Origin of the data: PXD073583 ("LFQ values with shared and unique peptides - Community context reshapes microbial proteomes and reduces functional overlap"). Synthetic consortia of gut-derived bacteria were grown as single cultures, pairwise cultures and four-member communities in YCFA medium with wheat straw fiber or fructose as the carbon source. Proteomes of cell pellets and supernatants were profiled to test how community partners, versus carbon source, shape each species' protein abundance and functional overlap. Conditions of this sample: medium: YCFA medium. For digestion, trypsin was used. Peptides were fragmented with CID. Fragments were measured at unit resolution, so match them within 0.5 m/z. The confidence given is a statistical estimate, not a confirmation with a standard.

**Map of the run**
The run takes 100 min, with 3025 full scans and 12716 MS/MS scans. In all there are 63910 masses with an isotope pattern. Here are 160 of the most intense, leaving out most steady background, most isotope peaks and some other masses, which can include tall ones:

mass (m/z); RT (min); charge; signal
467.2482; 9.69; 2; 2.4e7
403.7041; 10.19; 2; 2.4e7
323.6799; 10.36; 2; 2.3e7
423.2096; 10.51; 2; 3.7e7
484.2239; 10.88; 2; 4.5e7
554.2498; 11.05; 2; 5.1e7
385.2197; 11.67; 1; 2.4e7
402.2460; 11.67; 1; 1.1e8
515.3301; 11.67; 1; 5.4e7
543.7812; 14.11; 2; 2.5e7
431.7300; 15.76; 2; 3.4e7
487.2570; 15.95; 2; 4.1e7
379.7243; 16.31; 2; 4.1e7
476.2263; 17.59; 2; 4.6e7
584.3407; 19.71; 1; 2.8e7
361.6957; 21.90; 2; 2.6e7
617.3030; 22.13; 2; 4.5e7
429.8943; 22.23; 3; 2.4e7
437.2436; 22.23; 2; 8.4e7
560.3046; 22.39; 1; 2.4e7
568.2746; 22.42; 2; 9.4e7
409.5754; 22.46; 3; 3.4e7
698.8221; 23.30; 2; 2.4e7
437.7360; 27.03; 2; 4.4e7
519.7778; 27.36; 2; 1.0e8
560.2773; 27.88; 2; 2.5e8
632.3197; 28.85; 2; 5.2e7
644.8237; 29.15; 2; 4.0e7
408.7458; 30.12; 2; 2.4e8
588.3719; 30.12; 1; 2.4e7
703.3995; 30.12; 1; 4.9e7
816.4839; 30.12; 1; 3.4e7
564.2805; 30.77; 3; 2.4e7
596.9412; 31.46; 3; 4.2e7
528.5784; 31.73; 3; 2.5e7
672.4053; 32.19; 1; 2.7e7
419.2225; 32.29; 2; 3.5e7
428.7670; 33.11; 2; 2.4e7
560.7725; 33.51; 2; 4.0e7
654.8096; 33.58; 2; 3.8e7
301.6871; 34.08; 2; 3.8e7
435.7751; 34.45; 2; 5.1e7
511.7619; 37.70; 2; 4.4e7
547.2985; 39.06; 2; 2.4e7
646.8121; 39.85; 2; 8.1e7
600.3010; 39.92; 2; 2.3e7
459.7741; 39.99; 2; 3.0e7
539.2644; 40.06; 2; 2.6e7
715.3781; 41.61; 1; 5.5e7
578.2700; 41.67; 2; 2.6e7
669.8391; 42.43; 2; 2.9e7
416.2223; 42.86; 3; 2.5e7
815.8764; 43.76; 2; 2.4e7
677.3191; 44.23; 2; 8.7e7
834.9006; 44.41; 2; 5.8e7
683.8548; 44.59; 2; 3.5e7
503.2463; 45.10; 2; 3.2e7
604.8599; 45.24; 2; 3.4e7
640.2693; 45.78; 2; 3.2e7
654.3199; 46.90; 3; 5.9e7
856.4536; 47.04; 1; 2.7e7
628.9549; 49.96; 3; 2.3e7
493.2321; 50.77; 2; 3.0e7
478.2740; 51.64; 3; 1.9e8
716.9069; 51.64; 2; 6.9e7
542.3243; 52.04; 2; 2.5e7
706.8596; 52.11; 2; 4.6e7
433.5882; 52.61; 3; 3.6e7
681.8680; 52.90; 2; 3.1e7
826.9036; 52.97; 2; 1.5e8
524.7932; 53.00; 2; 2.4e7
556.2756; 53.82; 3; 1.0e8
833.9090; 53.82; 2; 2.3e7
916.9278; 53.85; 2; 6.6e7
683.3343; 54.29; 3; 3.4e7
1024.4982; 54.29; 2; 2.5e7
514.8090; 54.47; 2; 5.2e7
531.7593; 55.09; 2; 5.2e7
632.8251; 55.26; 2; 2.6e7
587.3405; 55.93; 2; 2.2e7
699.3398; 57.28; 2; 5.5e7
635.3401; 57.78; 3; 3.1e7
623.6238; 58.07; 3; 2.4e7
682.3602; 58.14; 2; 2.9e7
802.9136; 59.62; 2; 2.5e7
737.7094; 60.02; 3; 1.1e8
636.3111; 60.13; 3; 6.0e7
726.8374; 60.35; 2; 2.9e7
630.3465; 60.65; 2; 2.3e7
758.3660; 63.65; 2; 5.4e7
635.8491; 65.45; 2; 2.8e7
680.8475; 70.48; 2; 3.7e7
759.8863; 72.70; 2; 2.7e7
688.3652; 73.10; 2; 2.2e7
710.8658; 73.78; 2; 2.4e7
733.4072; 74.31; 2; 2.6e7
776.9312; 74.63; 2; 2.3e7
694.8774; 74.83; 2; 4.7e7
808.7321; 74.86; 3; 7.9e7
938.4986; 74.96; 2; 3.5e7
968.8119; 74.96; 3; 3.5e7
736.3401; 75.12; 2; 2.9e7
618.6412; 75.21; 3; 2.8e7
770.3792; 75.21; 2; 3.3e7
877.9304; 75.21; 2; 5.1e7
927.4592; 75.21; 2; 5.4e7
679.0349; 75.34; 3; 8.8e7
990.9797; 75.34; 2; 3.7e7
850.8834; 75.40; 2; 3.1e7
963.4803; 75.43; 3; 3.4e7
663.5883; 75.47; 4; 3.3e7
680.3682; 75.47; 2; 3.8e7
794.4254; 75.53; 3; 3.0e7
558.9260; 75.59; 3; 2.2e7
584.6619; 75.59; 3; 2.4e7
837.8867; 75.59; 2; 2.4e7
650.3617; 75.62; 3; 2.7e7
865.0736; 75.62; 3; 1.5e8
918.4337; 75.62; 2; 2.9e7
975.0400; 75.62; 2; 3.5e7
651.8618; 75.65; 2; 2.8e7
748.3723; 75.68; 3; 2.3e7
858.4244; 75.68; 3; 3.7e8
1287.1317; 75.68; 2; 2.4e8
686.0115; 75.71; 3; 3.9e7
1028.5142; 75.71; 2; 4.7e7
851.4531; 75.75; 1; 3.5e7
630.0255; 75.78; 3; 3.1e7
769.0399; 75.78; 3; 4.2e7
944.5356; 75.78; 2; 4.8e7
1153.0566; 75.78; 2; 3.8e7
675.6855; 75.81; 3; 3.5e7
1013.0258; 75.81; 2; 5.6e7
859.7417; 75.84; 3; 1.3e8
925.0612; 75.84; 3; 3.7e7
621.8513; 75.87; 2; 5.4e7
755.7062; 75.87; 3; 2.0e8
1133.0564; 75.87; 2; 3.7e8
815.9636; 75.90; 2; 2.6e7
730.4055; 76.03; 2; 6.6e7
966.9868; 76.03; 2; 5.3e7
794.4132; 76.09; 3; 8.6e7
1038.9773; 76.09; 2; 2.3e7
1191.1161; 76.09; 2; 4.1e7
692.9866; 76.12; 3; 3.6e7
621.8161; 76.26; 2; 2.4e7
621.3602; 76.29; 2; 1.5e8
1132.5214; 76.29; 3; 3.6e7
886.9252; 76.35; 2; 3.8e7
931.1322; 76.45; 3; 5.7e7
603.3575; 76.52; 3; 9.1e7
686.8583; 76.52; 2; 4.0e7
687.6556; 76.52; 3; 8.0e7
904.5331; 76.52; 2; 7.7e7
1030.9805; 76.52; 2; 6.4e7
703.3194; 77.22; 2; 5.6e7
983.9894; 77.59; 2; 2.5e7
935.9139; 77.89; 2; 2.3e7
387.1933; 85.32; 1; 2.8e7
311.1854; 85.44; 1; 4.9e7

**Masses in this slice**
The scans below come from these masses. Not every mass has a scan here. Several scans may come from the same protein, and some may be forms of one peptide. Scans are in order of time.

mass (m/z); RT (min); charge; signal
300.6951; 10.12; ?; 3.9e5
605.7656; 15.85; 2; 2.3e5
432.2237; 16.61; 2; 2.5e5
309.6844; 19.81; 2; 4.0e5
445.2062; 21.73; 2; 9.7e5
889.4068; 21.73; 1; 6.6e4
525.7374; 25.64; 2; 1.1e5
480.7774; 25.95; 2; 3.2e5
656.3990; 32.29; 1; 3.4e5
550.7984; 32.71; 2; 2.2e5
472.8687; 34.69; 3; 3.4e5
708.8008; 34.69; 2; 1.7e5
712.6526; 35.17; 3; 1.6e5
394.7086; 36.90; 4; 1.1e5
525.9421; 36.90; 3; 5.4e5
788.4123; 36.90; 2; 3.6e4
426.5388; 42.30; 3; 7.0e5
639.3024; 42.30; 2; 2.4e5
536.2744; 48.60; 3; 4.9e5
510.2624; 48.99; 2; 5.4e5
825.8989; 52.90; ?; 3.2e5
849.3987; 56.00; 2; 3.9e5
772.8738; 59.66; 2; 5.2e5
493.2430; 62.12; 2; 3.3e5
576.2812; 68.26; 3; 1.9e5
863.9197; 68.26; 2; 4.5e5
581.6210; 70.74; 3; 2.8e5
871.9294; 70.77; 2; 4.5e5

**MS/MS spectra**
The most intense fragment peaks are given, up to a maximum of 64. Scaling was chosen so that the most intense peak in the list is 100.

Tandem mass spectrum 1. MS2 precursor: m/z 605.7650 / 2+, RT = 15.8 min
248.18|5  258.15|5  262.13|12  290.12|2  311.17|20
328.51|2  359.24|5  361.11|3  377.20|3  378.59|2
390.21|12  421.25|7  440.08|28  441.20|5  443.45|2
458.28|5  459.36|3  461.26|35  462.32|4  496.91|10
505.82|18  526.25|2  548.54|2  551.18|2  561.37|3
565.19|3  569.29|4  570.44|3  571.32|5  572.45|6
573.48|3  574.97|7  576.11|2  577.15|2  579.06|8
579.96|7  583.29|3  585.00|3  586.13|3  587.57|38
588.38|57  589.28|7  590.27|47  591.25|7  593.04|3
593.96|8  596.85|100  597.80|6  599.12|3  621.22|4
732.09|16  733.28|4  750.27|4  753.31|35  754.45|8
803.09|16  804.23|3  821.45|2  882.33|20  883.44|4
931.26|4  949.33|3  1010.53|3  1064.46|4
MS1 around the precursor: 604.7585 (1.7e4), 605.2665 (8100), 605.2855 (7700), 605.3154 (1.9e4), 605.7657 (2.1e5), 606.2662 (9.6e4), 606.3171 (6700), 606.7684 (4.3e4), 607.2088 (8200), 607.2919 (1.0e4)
Ion assignments: 262.13 (y2), 390.21 (y3), 461.26 (y4), 590.27 (y5), 753.31 (y6), 377.20 (y6^2), 882.33 (y7), 1010.53 (y8), 505.82 (y8^2), 458.28 (b4), 621.22 (b5), 750.27 (b6), 821.45 (b7), 949.33 (b8), 496.91 (y8-H2O^2), 311.17 (b3-H2O), 440.08 (b4-H2O), 596.85 (parent-H2O^2), 462.32 (y4 iso1), 591.25 (y5 iso1), 754.45 (y6 iso1), 883.44 (y7 iso1)
Call: EAQEYEAQDK (confidence 99%)

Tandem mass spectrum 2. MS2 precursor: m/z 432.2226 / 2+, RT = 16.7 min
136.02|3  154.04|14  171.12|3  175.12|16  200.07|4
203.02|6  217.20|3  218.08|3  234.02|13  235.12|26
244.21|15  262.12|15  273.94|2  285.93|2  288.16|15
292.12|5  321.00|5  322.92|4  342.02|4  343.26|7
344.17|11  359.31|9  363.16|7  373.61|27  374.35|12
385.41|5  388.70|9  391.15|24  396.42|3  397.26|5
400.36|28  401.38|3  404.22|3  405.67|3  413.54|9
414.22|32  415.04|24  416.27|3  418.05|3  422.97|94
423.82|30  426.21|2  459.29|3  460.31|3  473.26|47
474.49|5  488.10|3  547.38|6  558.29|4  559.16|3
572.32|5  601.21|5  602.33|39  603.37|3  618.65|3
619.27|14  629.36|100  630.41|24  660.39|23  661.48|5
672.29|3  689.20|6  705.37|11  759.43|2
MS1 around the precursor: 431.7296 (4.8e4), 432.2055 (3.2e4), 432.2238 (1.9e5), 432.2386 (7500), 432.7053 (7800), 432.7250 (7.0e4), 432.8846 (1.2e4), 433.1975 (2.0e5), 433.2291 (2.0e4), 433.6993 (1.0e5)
Ion assignments: 175.12 (y1), 288.16 (y2), 359.31 (y3), 473.26 (y4), 572.32 (y5), 629.36 (y6), 388.70 (y7^2), 235.12 (b2), 292.12 (b3), 391.15 (b4), 759.43 (y7-NH3), 488.10 (b5-NH3), 558.29 (b6-H2O), 672.29 (b7-NH3), 363.16 (a4), 422.97 (parent-H2O^2), 630.41 (y6 iso1)
Call: SM[Oxidation]GVNAIR (confidence 99%)

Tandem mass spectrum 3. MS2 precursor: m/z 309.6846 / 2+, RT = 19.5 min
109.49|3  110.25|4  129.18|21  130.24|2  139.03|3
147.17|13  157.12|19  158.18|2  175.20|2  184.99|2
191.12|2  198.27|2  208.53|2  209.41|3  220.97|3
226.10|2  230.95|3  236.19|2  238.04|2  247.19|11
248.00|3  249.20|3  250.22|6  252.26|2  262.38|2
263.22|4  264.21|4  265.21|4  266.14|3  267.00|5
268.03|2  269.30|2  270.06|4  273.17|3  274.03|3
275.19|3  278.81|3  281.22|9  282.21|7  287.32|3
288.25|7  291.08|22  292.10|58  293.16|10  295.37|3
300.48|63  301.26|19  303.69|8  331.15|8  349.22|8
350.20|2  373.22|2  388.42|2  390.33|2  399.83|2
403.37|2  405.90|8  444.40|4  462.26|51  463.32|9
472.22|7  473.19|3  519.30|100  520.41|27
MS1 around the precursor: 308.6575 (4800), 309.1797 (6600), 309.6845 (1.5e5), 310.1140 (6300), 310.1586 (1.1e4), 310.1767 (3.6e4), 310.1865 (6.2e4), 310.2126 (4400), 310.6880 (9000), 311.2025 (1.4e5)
Ion assignments: none made
Call: unidentified

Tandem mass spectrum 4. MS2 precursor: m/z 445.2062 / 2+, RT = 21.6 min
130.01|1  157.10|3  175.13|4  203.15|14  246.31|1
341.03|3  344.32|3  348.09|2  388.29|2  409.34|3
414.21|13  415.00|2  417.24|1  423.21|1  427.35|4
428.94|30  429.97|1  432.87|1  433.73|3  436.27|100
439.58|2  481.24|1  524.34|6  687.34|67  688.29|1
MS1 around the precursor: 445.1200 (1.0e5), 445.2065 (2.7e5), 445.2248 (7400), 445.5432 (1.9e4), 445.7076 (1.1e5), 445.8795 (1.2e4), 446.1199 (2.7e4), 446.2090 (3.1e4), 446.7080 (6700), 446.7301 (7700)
Ion assignments: 409.34 (y3), 524.34 (y4), 687.34 (y5), 344.32 (y5^2), 203.15 (b2), 481.24 (b4), 157.10 (y1-H2O), 436.27 (parent-H2O^2), 688.29 (y5 iso1)
Call: TTYDYAR (confidence 95%)

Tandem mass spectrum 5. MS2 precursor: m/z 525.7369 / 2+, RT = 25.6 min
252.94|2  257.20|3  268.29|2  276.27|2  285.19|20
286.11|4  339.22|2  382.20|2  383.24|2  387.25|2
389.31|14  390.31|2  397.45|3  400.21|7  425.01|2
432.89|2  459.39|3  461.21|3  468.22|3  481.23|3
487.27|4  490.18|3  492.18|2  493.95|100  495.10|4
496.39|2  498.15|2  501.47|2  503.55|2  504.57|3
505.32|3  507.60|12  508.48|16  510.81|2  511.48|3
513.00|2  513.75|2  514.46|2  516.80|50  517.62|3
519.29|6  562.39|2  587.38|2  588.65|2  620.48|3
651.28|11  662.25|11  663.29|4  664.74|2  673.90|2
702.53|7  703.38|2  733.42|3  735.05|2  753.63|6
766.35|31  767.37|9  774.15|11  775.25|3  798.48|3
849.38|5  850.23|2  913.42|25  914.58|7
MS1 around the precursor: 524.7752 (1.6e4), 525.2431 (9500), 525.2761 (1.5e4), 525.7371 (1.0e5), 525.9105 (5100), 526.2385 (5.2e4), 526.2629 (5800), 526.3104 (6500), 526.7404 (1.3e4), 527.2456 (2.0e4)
Ion assignments: 389.31 (y3), 651.28 (y5), 766.35 (y6), 913.42 (y7), 285.19 (b2), 400.21 (b3), 662.25 (b5), 487.27 (y4-NH3), 382.20 (b3-H2O), 257.20 (a2), 516.80 (parent-H2O^2), 390.31 (y3 iso1), 663.29 (b5 iso1), 767.37 (y6 iso1), 914.58 (y7 iso1)
Call: HFDM[Oxidation]DLTR (confidence 99%)

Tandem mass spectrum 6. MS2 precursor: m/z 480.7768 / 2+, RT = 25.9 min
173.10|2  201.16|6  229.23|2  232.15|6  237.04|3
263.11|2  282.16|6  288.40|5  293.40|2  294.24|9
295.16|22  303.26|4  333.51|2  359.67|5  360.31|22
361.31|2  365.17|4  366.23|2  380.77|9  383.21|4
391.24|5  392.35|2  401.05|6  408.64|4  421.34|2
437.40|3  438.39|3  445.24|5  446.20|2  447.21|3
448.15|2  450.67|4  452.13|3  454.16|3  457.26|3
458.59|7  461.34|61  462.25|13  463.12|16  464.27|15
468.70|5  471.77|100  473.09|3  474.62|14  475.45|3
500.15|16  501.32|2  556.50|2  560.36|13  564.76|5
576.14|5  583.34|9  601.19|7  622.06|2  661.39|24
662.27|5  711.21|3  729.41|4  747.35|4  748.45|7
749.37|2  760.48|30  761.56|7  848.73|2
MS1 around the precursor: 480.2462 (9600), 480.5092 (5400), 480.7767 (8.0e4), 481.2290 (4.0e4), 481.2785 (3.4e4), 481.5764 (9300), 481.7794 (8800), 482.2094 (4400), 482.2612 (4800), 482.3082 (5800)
Ion assignments: 232.15 (y2), 303.26 (y3), 360.31 (y4), 461.34 (y5), 560.36 (y6), 661.39 (y7), 760.48 (y8), 380.77 (y8^2), 201.16 (b2), 729.41 (b8), 282.16 (b3-H2O), 383.21 (b4-H2O), 583.34 (b6-H2O), 173.10 (a2), 471.77 (parent-H2O^2), 361.31 (y4 iso1), 462.25 (y5 iso1), 662.27 (y7 iso1), 761.56 (y8 iso1)
Call: VTVTVTGAGR (confidence 99%)

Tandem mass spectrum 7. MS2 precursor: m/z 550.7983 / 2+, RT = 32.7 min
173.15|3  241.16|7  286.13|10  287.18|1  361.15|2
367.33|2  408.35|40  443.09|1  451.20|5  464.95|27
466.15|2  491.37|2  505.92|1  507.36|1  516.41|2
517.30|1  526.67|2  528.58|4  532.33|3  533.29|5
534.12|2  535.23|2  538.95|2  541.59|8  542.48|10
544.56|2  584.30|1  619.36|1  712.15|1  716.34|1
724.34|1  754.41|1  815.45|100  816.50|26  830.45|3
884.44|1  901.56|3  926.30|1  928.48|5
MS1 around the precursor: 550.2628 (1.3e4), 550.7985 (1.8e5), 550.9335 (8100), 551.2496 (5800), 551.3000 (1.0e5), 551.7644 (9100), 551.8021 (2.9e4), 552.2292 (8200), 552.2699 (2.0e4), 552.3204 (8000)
Ion assignments: 815.45 (y7), 408.35 (y7^2), 928.48 (y8), 464.95 (y8^2), 173.15 (b2), 286.13 (b3), 541.59 (parent-H2O^2), 816.50 (y7 iso1)
Call: TAIPVQNAMR (confidence 99%)

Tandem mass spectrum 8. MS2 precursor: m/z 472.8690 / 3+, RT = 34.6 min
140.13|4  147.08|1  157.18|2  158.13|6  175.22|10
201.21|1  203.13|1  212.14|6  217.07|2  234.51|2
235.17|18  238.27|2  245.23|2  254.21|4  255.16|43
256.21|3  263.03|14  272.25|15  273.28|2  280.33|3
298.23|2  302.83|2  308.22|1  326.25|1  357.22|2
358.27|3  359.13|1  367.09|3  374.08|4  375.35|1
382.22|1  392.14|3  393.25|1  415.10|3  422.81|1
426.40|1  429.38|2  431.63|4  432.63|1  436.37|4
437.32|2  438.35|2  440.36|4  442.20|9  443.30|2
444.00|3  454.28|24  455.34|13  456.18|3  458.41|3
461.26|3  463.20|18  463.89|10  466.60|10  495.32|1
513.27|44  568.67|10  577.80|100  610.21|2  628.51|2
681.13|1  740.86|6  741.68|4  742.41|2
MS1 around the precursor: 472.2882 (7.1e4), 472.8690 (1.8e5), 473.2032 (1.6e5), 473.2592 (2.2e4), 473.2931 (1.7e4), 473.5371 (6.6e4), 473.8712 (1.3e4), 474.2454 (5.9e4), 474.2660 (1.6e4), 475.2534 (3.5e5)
Ion assignments: 175.22 (y1), 302.83 (y5^2), 367.09 (y6^2), 431.63 (y7^2), 513.27 (y8^2), 577.80 (y9^2), 263.03 (b2), 392.14 (b3), 158.13 (y1-NH3), 568.67 (y9-H2O^2), 374.08 (b3-H2O), 235.17 (a2)
Call: DFEYEEDADKR (confidence 99%)

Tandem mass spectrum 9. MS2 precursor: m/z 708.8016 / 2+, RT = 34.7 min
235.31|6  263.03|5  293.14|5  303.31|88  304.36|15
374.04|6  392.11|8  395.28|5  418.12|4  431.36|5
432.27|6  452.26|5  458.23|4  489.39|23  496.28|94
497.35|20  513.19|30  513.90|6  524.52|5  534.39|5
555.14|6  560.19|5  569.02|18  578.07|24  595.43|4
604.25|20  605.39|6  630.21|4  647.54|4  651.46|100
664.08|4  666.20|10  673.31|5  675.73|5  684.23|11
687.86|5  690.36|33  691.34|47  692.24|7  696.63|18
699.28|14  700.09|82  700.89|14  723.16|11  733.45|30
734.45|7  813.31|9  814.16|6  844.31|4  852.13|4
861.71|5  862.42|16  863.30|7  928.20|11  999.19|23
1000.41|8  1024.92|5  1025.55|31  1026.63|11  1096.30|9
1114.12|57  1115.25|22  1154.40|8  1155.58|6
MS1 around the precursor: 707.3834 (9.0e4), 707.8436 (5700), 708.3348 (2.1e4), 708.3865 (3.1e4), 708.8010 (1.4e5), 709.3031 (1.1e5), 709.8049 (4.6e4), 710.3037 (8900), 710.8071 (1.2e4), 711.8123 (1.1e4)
The same neutral mass as scan 8, in a different charge state and at about the same time. Recurring here: scan 8's b2, b3, y8^2 and y9^2.
Ion assignments: 303.31 (y2), 418.12 (y3), 489.39 (y4), 604.25 (y5), 733.45 (y6), 862.42 (y7), 1025.55 (y8), 513.19 (y8^2), 1154.40 (y9), 578.07 (y9^2), 651.46 (y10^2), 263.03 (b2), 392.11 (b3), 555.14 (b4), 684.23 (b5), 813.31 (b6), 928.20 (b7), 999.19 (b8), 1114.12 (b9), 844.31 (y7-H2O), 374.04 (b3-H2O), 666.20 (b5-H2O), 1096.30 (b9-H2O), 235.31 (a2), 700.09 (parent-H2O^2), 605.39 (y5 iso1), 734.45 (y6 iso1), 814.16 (b6 iso1), 863.30 (y7 iso1), 1026.63 (y8 iso1), 1115.25 (b9 iso1), 1155.58 (y9 iso1)
Call: DFEYEEDADKR (confidence 99%)

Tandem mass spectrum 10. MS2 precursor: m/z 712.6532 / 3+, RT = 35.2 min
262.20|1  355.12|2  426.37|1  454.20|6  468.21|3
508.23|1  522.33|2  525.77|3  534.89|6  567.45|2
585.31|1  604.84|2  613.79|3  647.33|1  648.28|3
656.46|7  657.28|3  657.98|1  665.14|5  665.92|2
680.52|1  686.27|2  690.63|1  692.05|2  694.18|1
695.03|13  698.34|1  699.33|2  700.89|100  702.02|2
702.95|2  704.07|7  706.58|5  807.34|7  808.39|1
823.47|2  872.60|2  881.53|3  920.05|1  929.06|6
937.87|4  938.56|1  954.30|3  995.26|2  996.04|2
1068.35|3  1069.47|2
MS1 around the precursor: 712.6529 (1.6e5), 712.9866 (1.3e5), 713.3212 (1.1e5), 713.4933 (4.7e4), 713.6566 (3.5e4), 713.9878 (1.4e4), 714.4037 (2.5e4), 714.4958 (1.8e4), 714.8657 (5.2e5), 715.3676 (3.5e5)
Ion assignments: 807.34 (y7), 954.30 (y8), 613.79 (y11^2), 823.47 (b7), 881.53 (b16^2), 937.87 (b17^2), 808.39 (y7 iso1)
Call: EQHITITSGTNM[Oxidation]SDDDIDK (confidence 99%)

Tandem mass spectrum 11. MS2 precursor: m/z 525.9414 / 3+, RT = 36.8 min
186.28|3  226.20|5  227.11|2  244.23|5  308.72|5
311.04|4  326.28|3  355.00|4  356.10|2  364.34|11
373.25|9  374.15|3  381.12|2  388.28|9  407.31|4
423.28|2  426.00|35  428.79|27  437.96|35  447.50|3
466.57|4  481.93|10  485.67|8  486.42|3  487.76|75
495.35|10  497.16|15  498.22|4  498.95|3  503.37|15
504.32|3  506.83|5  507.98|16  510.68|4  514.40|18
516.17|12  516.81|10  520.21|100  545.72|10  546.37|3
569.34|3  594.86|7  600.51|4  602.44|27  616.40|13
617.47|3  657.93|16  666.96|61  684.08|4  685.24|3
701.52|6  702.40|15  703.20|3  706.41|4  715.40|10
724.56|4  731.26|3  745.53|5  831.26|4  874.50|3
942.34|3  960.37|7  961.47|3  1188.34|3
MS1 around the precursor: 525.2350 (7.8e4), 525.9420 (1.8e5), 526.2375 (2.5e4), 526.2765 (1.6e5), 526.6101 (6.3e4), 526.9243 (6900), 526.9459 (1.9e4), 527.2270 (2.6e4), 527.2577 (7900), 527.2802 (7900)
Ion assignments: 388.28 (y3), 503.37 (y4), 616.40 (y5), 308.72 (y5^2), 745.53 (y6), 874.50 (y7), 437.96 (y7^2), 495.35 (y8^2), 545.72 (y9^2), 602.44 (y10^2), 666.96 (y11^2), 487.76 (y12^3), 244.23 (b2), 702.40 (b6), 960.37 (b8), 594.86 (b10^2), 715.40 (b12^2), 428.79 (y7-H2O^2), 657.93 (y11-H2O^2), 226.20 (b2-H2O), 569.34 (b5-H2O), 706.41 (b12-H2O^2), 364.34 (y6-H2O^2 or y9^3), 373.25 (b3 or y6^2), 481.93 (y12-H2O^3 or y12-NH3^3), 520.21 (parent-H2O^3), 504.32 (y4 iso1), 617.47 (y5 iso1), 703.20 (b6 iso1), 961.47 (b8 iso1)
Call: DKELTDEEIDKIK (confidence 99%)

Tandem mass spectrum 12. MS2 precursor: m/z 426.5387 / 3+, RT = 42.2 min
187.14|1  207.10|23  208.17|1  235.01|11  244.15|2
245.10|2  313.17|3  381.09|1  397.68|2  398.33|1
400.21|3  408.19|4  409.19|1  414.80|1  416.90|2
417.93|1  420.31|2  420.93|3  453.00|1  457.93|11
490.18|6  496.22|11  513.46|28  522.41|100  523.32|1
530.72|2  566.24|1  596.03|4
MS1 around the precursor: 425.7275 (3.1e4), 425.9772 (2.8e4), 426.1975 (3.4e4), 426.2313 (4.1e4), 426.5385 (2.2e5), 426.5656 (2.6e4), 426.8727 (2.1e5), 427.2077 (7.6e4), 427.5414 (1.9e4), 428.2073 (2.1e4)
Ion assignments: 400.21 (y7^2), 457.93 (y8^2), 522.41 (y9^2), 596.03 (y10^2), 235.01 (b2), 513.46 (y9-H2O^2), 207.10 (a2)
Call: SFEDSIEHSVK (confidence 99%)

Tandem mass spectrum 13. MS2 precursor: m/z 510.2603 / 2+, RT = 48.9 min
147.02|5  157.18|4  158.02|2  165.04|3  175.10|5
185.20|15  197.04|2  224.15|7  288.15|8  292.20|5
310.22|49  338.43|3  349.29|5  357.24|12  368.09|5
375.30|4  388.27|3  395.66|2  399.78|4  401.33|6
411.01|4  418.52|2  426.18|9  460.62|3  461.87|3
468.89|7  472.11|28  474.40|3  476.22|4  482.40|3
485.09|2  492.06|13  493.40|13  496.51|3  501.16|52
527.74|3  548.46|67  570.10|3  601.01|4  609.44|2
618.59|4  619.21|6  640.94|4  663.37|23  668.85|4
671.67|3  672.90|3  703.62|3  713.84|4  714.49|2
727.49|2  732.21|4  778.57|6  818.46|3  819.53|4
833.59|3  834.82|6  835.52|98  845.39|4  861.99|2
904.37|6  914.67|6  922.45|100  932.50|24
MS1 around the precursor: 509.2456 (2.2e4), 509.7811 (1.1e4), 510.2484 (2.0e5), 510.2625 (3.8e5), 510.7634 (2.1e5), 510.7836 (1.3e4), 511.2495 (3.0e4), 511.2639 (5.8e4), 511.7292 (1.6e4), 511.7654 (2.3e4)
Ion assignments: 175.10 (y1), 288.15 (y2), 401.33 (y3), 548.46 (y4), 663.37 (y5), 778.57 (y6), 835.52 (y7), 922.45 (y8), 185.20 (b2), 357.24 (b4), 472.11 (b5), 619.21 (b6), 732.21 (b7), 845.39 (b8), 818.46 (y7-NH3), 904.37 (y8-H2O), 224.15 (b3-H2O), 501.16 (parent-H2O^2)
Call: PSGDDFILR (confidence 99%)

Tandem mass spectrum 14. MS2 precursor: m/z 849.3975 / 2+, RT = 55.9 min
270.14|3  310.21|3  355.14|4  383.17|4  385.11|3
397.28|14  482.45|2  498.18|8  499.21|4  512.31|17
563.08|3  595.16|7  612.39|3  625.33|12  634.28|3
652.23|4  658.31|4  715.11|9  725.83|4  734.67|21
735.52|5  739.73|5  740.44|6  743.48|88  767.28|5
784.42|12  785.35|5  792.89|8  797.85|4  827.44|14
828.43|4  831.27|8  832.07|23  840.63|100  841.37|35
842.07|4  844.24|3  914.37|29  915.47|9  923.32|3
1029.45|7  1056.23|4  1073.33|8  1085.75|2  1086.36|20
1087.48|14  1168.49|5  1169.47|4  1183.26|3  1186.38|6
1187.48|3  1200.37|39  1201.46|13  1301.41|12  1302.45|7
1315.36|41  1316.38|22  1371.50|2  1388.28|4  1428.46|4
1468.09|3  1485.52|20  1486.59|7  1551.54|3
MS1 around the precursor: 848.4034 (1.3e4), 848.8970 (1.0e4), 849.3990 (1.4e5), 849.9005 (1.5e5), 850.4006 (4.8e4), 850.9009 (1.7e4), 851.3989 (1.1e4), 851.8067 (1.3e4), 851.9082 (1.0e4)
Ion assignments: 310.21 (y2), 397.28 (y3), 512.31 (y4), 625.33 (y5), 740.44 (y6), 827.44 (y7), 914.37 (y8), 1029.45 (y9), 1086.36 (y10), 1200.37 (y11), 1315.36 (y12), 658.31 (y12^2), 1428.46 (y13), 715.11 (y13^2), 1485.52 (y14), 743.48 (y14^2), 792.89 (y15^2), 270.14 (b3), 383.17 (b4), 498.18 (b5), 612.39 (b6), 784.42 (b8), 1073.33 (b11), 1186.38 (b12), 1301.41 (b13), 1551.54 (b15), 595.16 (b6-NH3), 652.23 (b7-NH3), 767.28 (b8-NH3), 1056.23 (b11-NH3), 1168.49 (b12-H2O), 1371.50 (b14-NH3), 355.14 (a4), 840.63 (parent-H2O^2), 841.37 (parent-NH3^2), 785.35 (b8 iso1), 828.43 (y7 iso1), 915.47 (y8 iso1), 1087.48 (y10 iso1), 1187.48 (b12 iso1), 1201.46 (y11 iso1), 1302.45 (b13 iso1), 1316.38 (y12 iso1), 1486.59 (y14 iso1)
Call: LVGLDNGDSSDLDSYK (confidence 99%)

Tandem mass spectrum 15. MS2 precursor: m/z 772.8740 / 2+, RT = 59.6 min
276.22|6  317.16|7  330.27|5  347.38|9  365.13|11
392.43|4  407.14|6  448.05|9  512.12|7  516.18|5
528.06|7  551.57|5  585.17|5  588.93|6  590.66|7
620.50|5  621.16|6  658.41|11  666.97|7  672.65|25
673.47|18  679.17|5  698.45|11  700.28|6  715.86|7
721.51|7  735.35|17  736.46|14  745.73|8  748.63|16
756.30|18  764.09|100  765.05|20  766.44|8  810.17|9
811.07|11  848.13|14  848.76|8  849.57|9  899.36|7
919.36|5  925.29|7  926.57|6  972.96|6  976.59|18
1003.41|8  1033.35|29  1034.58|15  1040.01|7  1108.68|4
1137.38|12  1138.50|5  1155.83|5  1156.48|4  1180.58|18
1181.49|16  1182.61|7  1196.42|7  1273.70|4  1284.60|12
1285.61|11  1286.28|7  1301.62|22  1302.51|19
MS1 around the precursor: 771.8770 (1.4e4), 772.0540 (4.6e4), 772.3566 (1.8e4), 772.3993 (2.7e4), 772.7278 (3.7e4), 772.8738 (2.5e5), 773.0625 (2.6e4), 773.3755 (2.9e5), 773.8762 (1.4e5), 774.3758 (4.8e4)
Ion assignments: 448.05 (y4), 620.50 (y6), 735.35 (y7), 976.59 (y9), 1033.35 (y10), 1180.58 (y11), 672.65 (y12^2), 715.86 (y13^2), 365.13 (b3), 512.12 (b4), 810.17 (b7), 925.29 (b8), 1301.62 (b12), 679.17 (b6-H2O), 1137.38 (b11-NH3), 1284.60 (b12-NH3), 764.09 (parent-H2O^2), 1138.50 (b11-NH3 iso1), 1181.49 (y11 iso1), 1285.61 (b12-NH3 iso1), 1302.51 (b12 iso1)
Call: NSYFGQIDTAGFPK (confidence 99%)

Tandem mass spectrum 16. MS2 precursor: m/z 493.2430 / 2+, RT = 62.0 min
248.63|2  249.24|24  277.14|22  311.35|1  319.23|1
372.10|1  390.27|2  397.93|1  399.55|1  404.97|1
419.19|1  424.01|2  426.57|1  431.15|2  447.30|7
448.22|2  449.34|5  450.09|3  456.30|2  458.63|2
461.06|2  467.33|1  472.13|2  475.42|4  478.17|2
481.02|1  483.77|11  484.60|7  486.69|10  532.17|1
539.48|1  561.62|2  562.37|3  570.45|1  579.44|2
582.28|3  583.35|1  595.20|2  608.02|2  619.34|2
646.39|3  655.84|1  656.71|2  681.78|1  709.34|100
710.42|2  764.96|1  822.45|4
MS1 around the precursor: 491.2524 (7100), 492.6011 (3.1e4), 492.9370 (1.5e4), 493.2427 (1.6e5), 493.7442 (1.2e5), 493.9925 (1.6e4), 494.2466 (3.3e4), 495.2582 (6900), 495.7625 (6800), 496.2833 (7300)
Ion assignments: 447.30 (y4), 562.37 (y5), 709.34 (y6), 822.45 (y7), 277.14 (b2), 249.24 (a2), 483.77 (parent-H2O^2), 448.22 (y4 iso1), 710.42 (y6 iso1)
Call: YLFDGGWK (confidence 99%)

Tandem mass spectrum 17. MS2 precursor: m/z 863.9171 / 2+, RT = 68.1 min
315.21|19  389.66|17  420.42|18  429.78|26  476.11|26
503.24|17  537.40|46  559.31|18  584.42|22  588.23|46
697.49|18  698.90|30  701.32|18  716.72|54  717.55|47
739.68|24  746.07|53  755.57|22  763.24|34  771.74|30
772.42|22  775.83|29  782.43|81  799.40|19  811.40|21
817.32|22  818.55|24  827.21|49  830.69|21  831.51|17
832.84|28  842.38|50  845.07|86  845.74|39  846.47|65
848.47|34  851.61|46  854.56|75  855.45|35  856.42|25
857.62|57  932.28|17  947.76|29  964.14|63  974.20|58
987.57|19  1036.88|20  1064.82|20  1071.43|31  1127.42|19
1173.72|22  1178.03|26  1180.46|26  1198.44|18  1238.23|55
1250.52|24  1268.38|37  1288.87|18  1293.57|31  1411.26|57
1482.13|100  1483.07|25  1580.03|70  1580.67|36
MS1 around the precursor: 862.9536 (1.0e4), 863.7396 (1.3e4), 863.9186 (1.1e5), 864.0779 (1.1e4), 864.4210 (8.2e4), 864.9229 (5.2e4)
Ion assignments: 588.23 (y5), 817.32 (y7), 315.21 (b3), 763.24 (b7), 1268.38 (b11), 1580.67 (b14), 799.40 (y7-H2O), 1250.52 (b11-H2O), 854.56 (parent-H2O^2)
Call: NEADSFVFQTEQALK (confidence 99%)

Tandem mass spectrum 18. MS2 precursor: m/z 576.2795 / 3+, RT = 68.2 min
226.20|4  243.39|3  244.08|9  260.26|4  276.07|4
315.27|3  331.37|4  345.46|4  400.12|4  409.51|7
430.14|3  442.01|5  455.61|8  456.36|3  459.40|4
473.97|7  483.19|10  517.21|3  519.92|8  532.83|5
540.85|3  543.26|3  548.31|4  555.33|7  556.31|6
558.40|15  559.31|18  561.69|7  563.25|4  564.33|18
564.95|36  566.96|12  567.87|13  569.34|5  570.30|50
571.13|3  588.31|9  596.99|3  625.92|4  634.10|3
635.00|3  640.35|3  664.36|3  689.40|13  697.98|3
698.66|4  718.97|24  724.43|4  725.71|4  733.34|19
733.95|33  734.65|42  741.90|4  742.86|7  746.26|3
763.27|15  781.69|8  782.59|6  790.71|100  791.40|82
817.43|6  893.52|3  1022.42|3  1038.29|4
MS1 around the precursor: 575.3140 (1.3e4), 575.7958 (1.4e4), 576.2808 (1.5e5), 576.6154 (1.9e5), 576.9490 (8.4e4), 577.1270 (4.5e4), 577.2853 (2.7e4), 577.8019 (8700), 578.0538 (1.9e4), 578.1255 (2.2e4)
The same neutral mass as scan 17, at another charge and at about the same time. Recurring here: that scan's b3, b7, y5 and y7.
Ion assignments: 260.26 (y2), 331.37 (y3), 459.40 (y4), 588.31 (y5), 689.40 (y6), 817.43 (y7), 483.19 (y8^2), 244.08 (b2), 315.27 (b3), 430.14 (b4), 517.21 (b5), 664.36 (b6), 763.27 (b7), 455.61 (b8^2), 519.92 (b9^2), 734.65 (b13^2), 790.71 (b14^2), 733.34 (y13-H2O^2)
Call: NEADSFVFQTEQALK (confidence 99%)

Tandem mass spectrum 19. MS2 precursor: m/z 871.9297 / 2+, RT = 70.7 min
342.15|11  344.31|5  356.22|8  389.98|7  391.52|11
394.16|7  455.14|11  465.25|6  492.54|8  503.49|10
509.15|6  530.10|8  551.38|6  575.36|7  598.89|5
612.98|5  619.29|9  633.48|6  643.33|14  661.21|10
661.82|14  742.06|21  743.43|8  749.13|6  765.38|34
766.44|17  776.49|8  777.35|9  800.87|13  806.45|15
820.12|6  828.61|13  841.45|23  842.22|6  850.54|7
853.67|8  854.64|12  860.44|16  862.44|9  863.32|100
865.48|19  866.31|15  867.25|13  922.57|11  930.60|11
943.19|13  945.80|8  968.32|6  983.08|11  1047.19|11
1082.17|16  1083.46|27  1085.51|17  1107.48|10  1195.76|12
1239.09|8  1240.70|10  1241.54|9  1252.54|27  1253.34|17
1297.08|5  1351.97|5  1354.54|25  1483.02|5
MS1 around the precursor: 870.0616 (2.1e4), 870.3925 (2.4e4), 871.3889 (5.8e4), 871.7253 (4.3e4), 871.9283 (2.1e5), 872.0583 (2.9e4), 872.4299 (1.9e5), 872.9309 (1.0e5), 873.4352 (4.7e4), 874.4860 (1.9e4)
Ion assignments: 503.49 (y4), 765.38 (y6), 1195.76 (y10), 1252.54 (y11), 742.06 (y13^2), 389.98 (b3), 661.21 (b6), 776.49 (b7), 1240.70 (b11), 530.10 (b5-H2O), 643.33 (b6-H2O), 1107.48 (b10-H2O), 633.48 (a6), 863.32 (parent-H2O^2), 766.44 (y6 iso1), 1241.54 (b11 iso1)
Call: FLETGLDTTFDDIQK (confidence 99%)

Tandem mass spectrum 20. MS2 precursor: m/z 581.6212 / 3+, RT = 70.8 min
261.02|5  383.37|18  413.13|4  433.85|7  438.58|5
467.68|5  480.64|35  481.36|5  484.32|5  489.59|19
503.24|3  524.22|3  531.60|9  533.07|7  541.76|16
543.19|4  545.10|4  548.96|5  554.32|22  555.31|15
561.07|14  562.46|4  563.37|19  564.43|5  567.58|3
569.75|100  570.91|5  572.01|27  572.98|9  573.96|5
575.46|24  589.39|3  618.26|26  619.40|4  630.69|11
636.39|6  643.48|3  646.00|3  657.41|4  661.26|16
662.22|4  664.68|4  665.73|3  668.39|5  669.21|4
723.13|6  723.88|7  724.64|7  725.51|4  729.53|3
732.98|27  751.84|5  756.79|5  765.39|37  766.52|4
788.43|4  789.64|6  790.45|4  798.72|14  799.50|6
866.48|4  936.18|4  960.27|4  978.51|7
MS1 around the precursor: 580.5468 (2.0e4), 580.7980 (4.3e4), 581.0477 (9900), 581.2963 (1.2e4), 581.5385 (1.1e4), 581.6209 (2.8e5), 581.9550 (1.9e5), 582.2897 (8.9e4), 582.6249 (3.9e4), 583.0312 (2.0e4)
The same neutral mass as scan 19, in a different charge state and at about the same time. Shared peaks include that scan's b6, y4 and y6.
Ion assignments: 503.24 (y4), 618.26 (y5), 765.39 (y6), 383.37 (y6^2), 866.48 (y7), 433.85 (y7^2), 484.32 (y8^2), 541.76 (y9^2), 261.02 (b2), 661.26 (b6), 978.51 (b9), 489.59 (b9^2), 563.37 (b10^2), 732.98 (y13-H2O^2), 480.64 (b9-H2O^2), 554.32 (b10-H2O^2), 798.72 (y14^2 or b14^2), 619.40 (y5 iso1), 662.22 (b6 iso1), 766.52 (y6 iso1)
Call: FLETGLDTTFDDIQK (confidence 99%)

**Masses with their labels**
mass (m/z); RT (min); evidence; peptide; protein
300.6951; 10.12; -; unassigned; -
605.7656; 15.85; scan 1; EAQEYEAQDK; dnaK
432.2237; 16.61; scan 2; SM[Oxidation]GVNAIR; Beta-galactosidase (A0A1M6C3T4)
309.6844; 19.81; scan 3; unassigned; -
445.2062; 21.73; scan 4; TTYDYAR; Beta-galactosidase (A0A1M6C3T4)
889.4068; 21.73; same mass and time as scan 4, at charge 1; TTYDYAR; Beta-galactosidase (A0A1M6C3T4)
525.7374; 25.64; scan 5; HFDM[Oxidation]DLTR; dnaK
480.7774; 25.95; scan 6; VTVTVTGAGR; Beta-galactosidase (A0A1M6C3T4)
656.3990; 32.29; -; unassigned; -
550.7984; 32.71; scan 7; TAIPVQNAMR; dnaK
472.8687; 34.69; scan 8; DFEYEEDADKR; Beta-galactosidase (A0A1M6C3T4)
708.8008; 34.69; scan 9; DFEYEEDADKR; Beta-galactosidase (A0A1M6C3T4)
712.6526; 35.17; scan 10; EQHITITSGTNM[Oxidation]SDDDIDK; dnaK
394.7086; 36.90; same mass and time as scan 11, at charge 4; DKELTDEEIDKIK; dnaK
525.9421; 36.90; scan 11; DKELTDEEIDKIK; dnaK
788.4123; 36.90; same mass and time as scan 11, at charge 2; DKELTDEEIDKIK; dnaK
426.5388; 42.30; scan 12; SFEDSIEHSVK; Beta-galactosidase (A0A1M6C3T4)
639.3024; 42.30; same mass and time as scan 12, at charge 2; SFEDSIEHSVK; Beta-galactosidase (A0A1M6C3T4)
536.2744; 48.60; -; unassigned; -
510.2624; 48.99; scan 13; PSGDDFILR; Beta-galactosidase (A0A1M6C3T4)
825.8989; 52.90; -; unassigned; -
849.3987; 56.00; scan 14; LVGLDNGDSSDLDSYK; Beta-galactosidase (A0A1M6C3T4)
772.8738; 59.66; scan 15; NSYFGQIDTAGFPK; Beta-galactosidase (A0A1M6C3T4)
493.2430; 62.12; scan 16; YLFDGGWK; Beta-galactosidase (A0A1M6C3T4)
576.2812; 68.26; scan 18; NEADSFVFQTEQALK; dnaK
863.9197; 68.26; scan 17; NEADSFVFQTEQALK; dnaK
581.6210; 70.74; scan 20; FLETGLDTTFDDIQK; Beta-galactosidase (A0A1M6C3T4)
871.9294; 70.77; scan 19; FLETGLDTTFDDIQK; Beta-galactosidase (A0A1M6C3T4)

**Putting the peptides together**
- Scans 1, 5, 7, 10, 11, 17 and 18: 6 peptides of Chaperone protein DnaK (dnaK, A0A1M5Z975, Butyrivibrio fibrisolvens). These scans cover residues 266-273, 287-296, 469-487, 491-500, 510-524 and 554-566 of its 624 residues.
- Scans 2, 4, 6, 8, 9, 12, 13, 14, 15, 16, 19 and 20: 10 peptides of Beta-galactosidase (SAMN02745229_03263, A0A1M6C3T4, Butyrivibrio fibrisolvens). These scans cover residues 3-25, 58-68, 158-166, 313-320, 354-360, 547-560, 709-734 and 790-800 of its 1189 residues.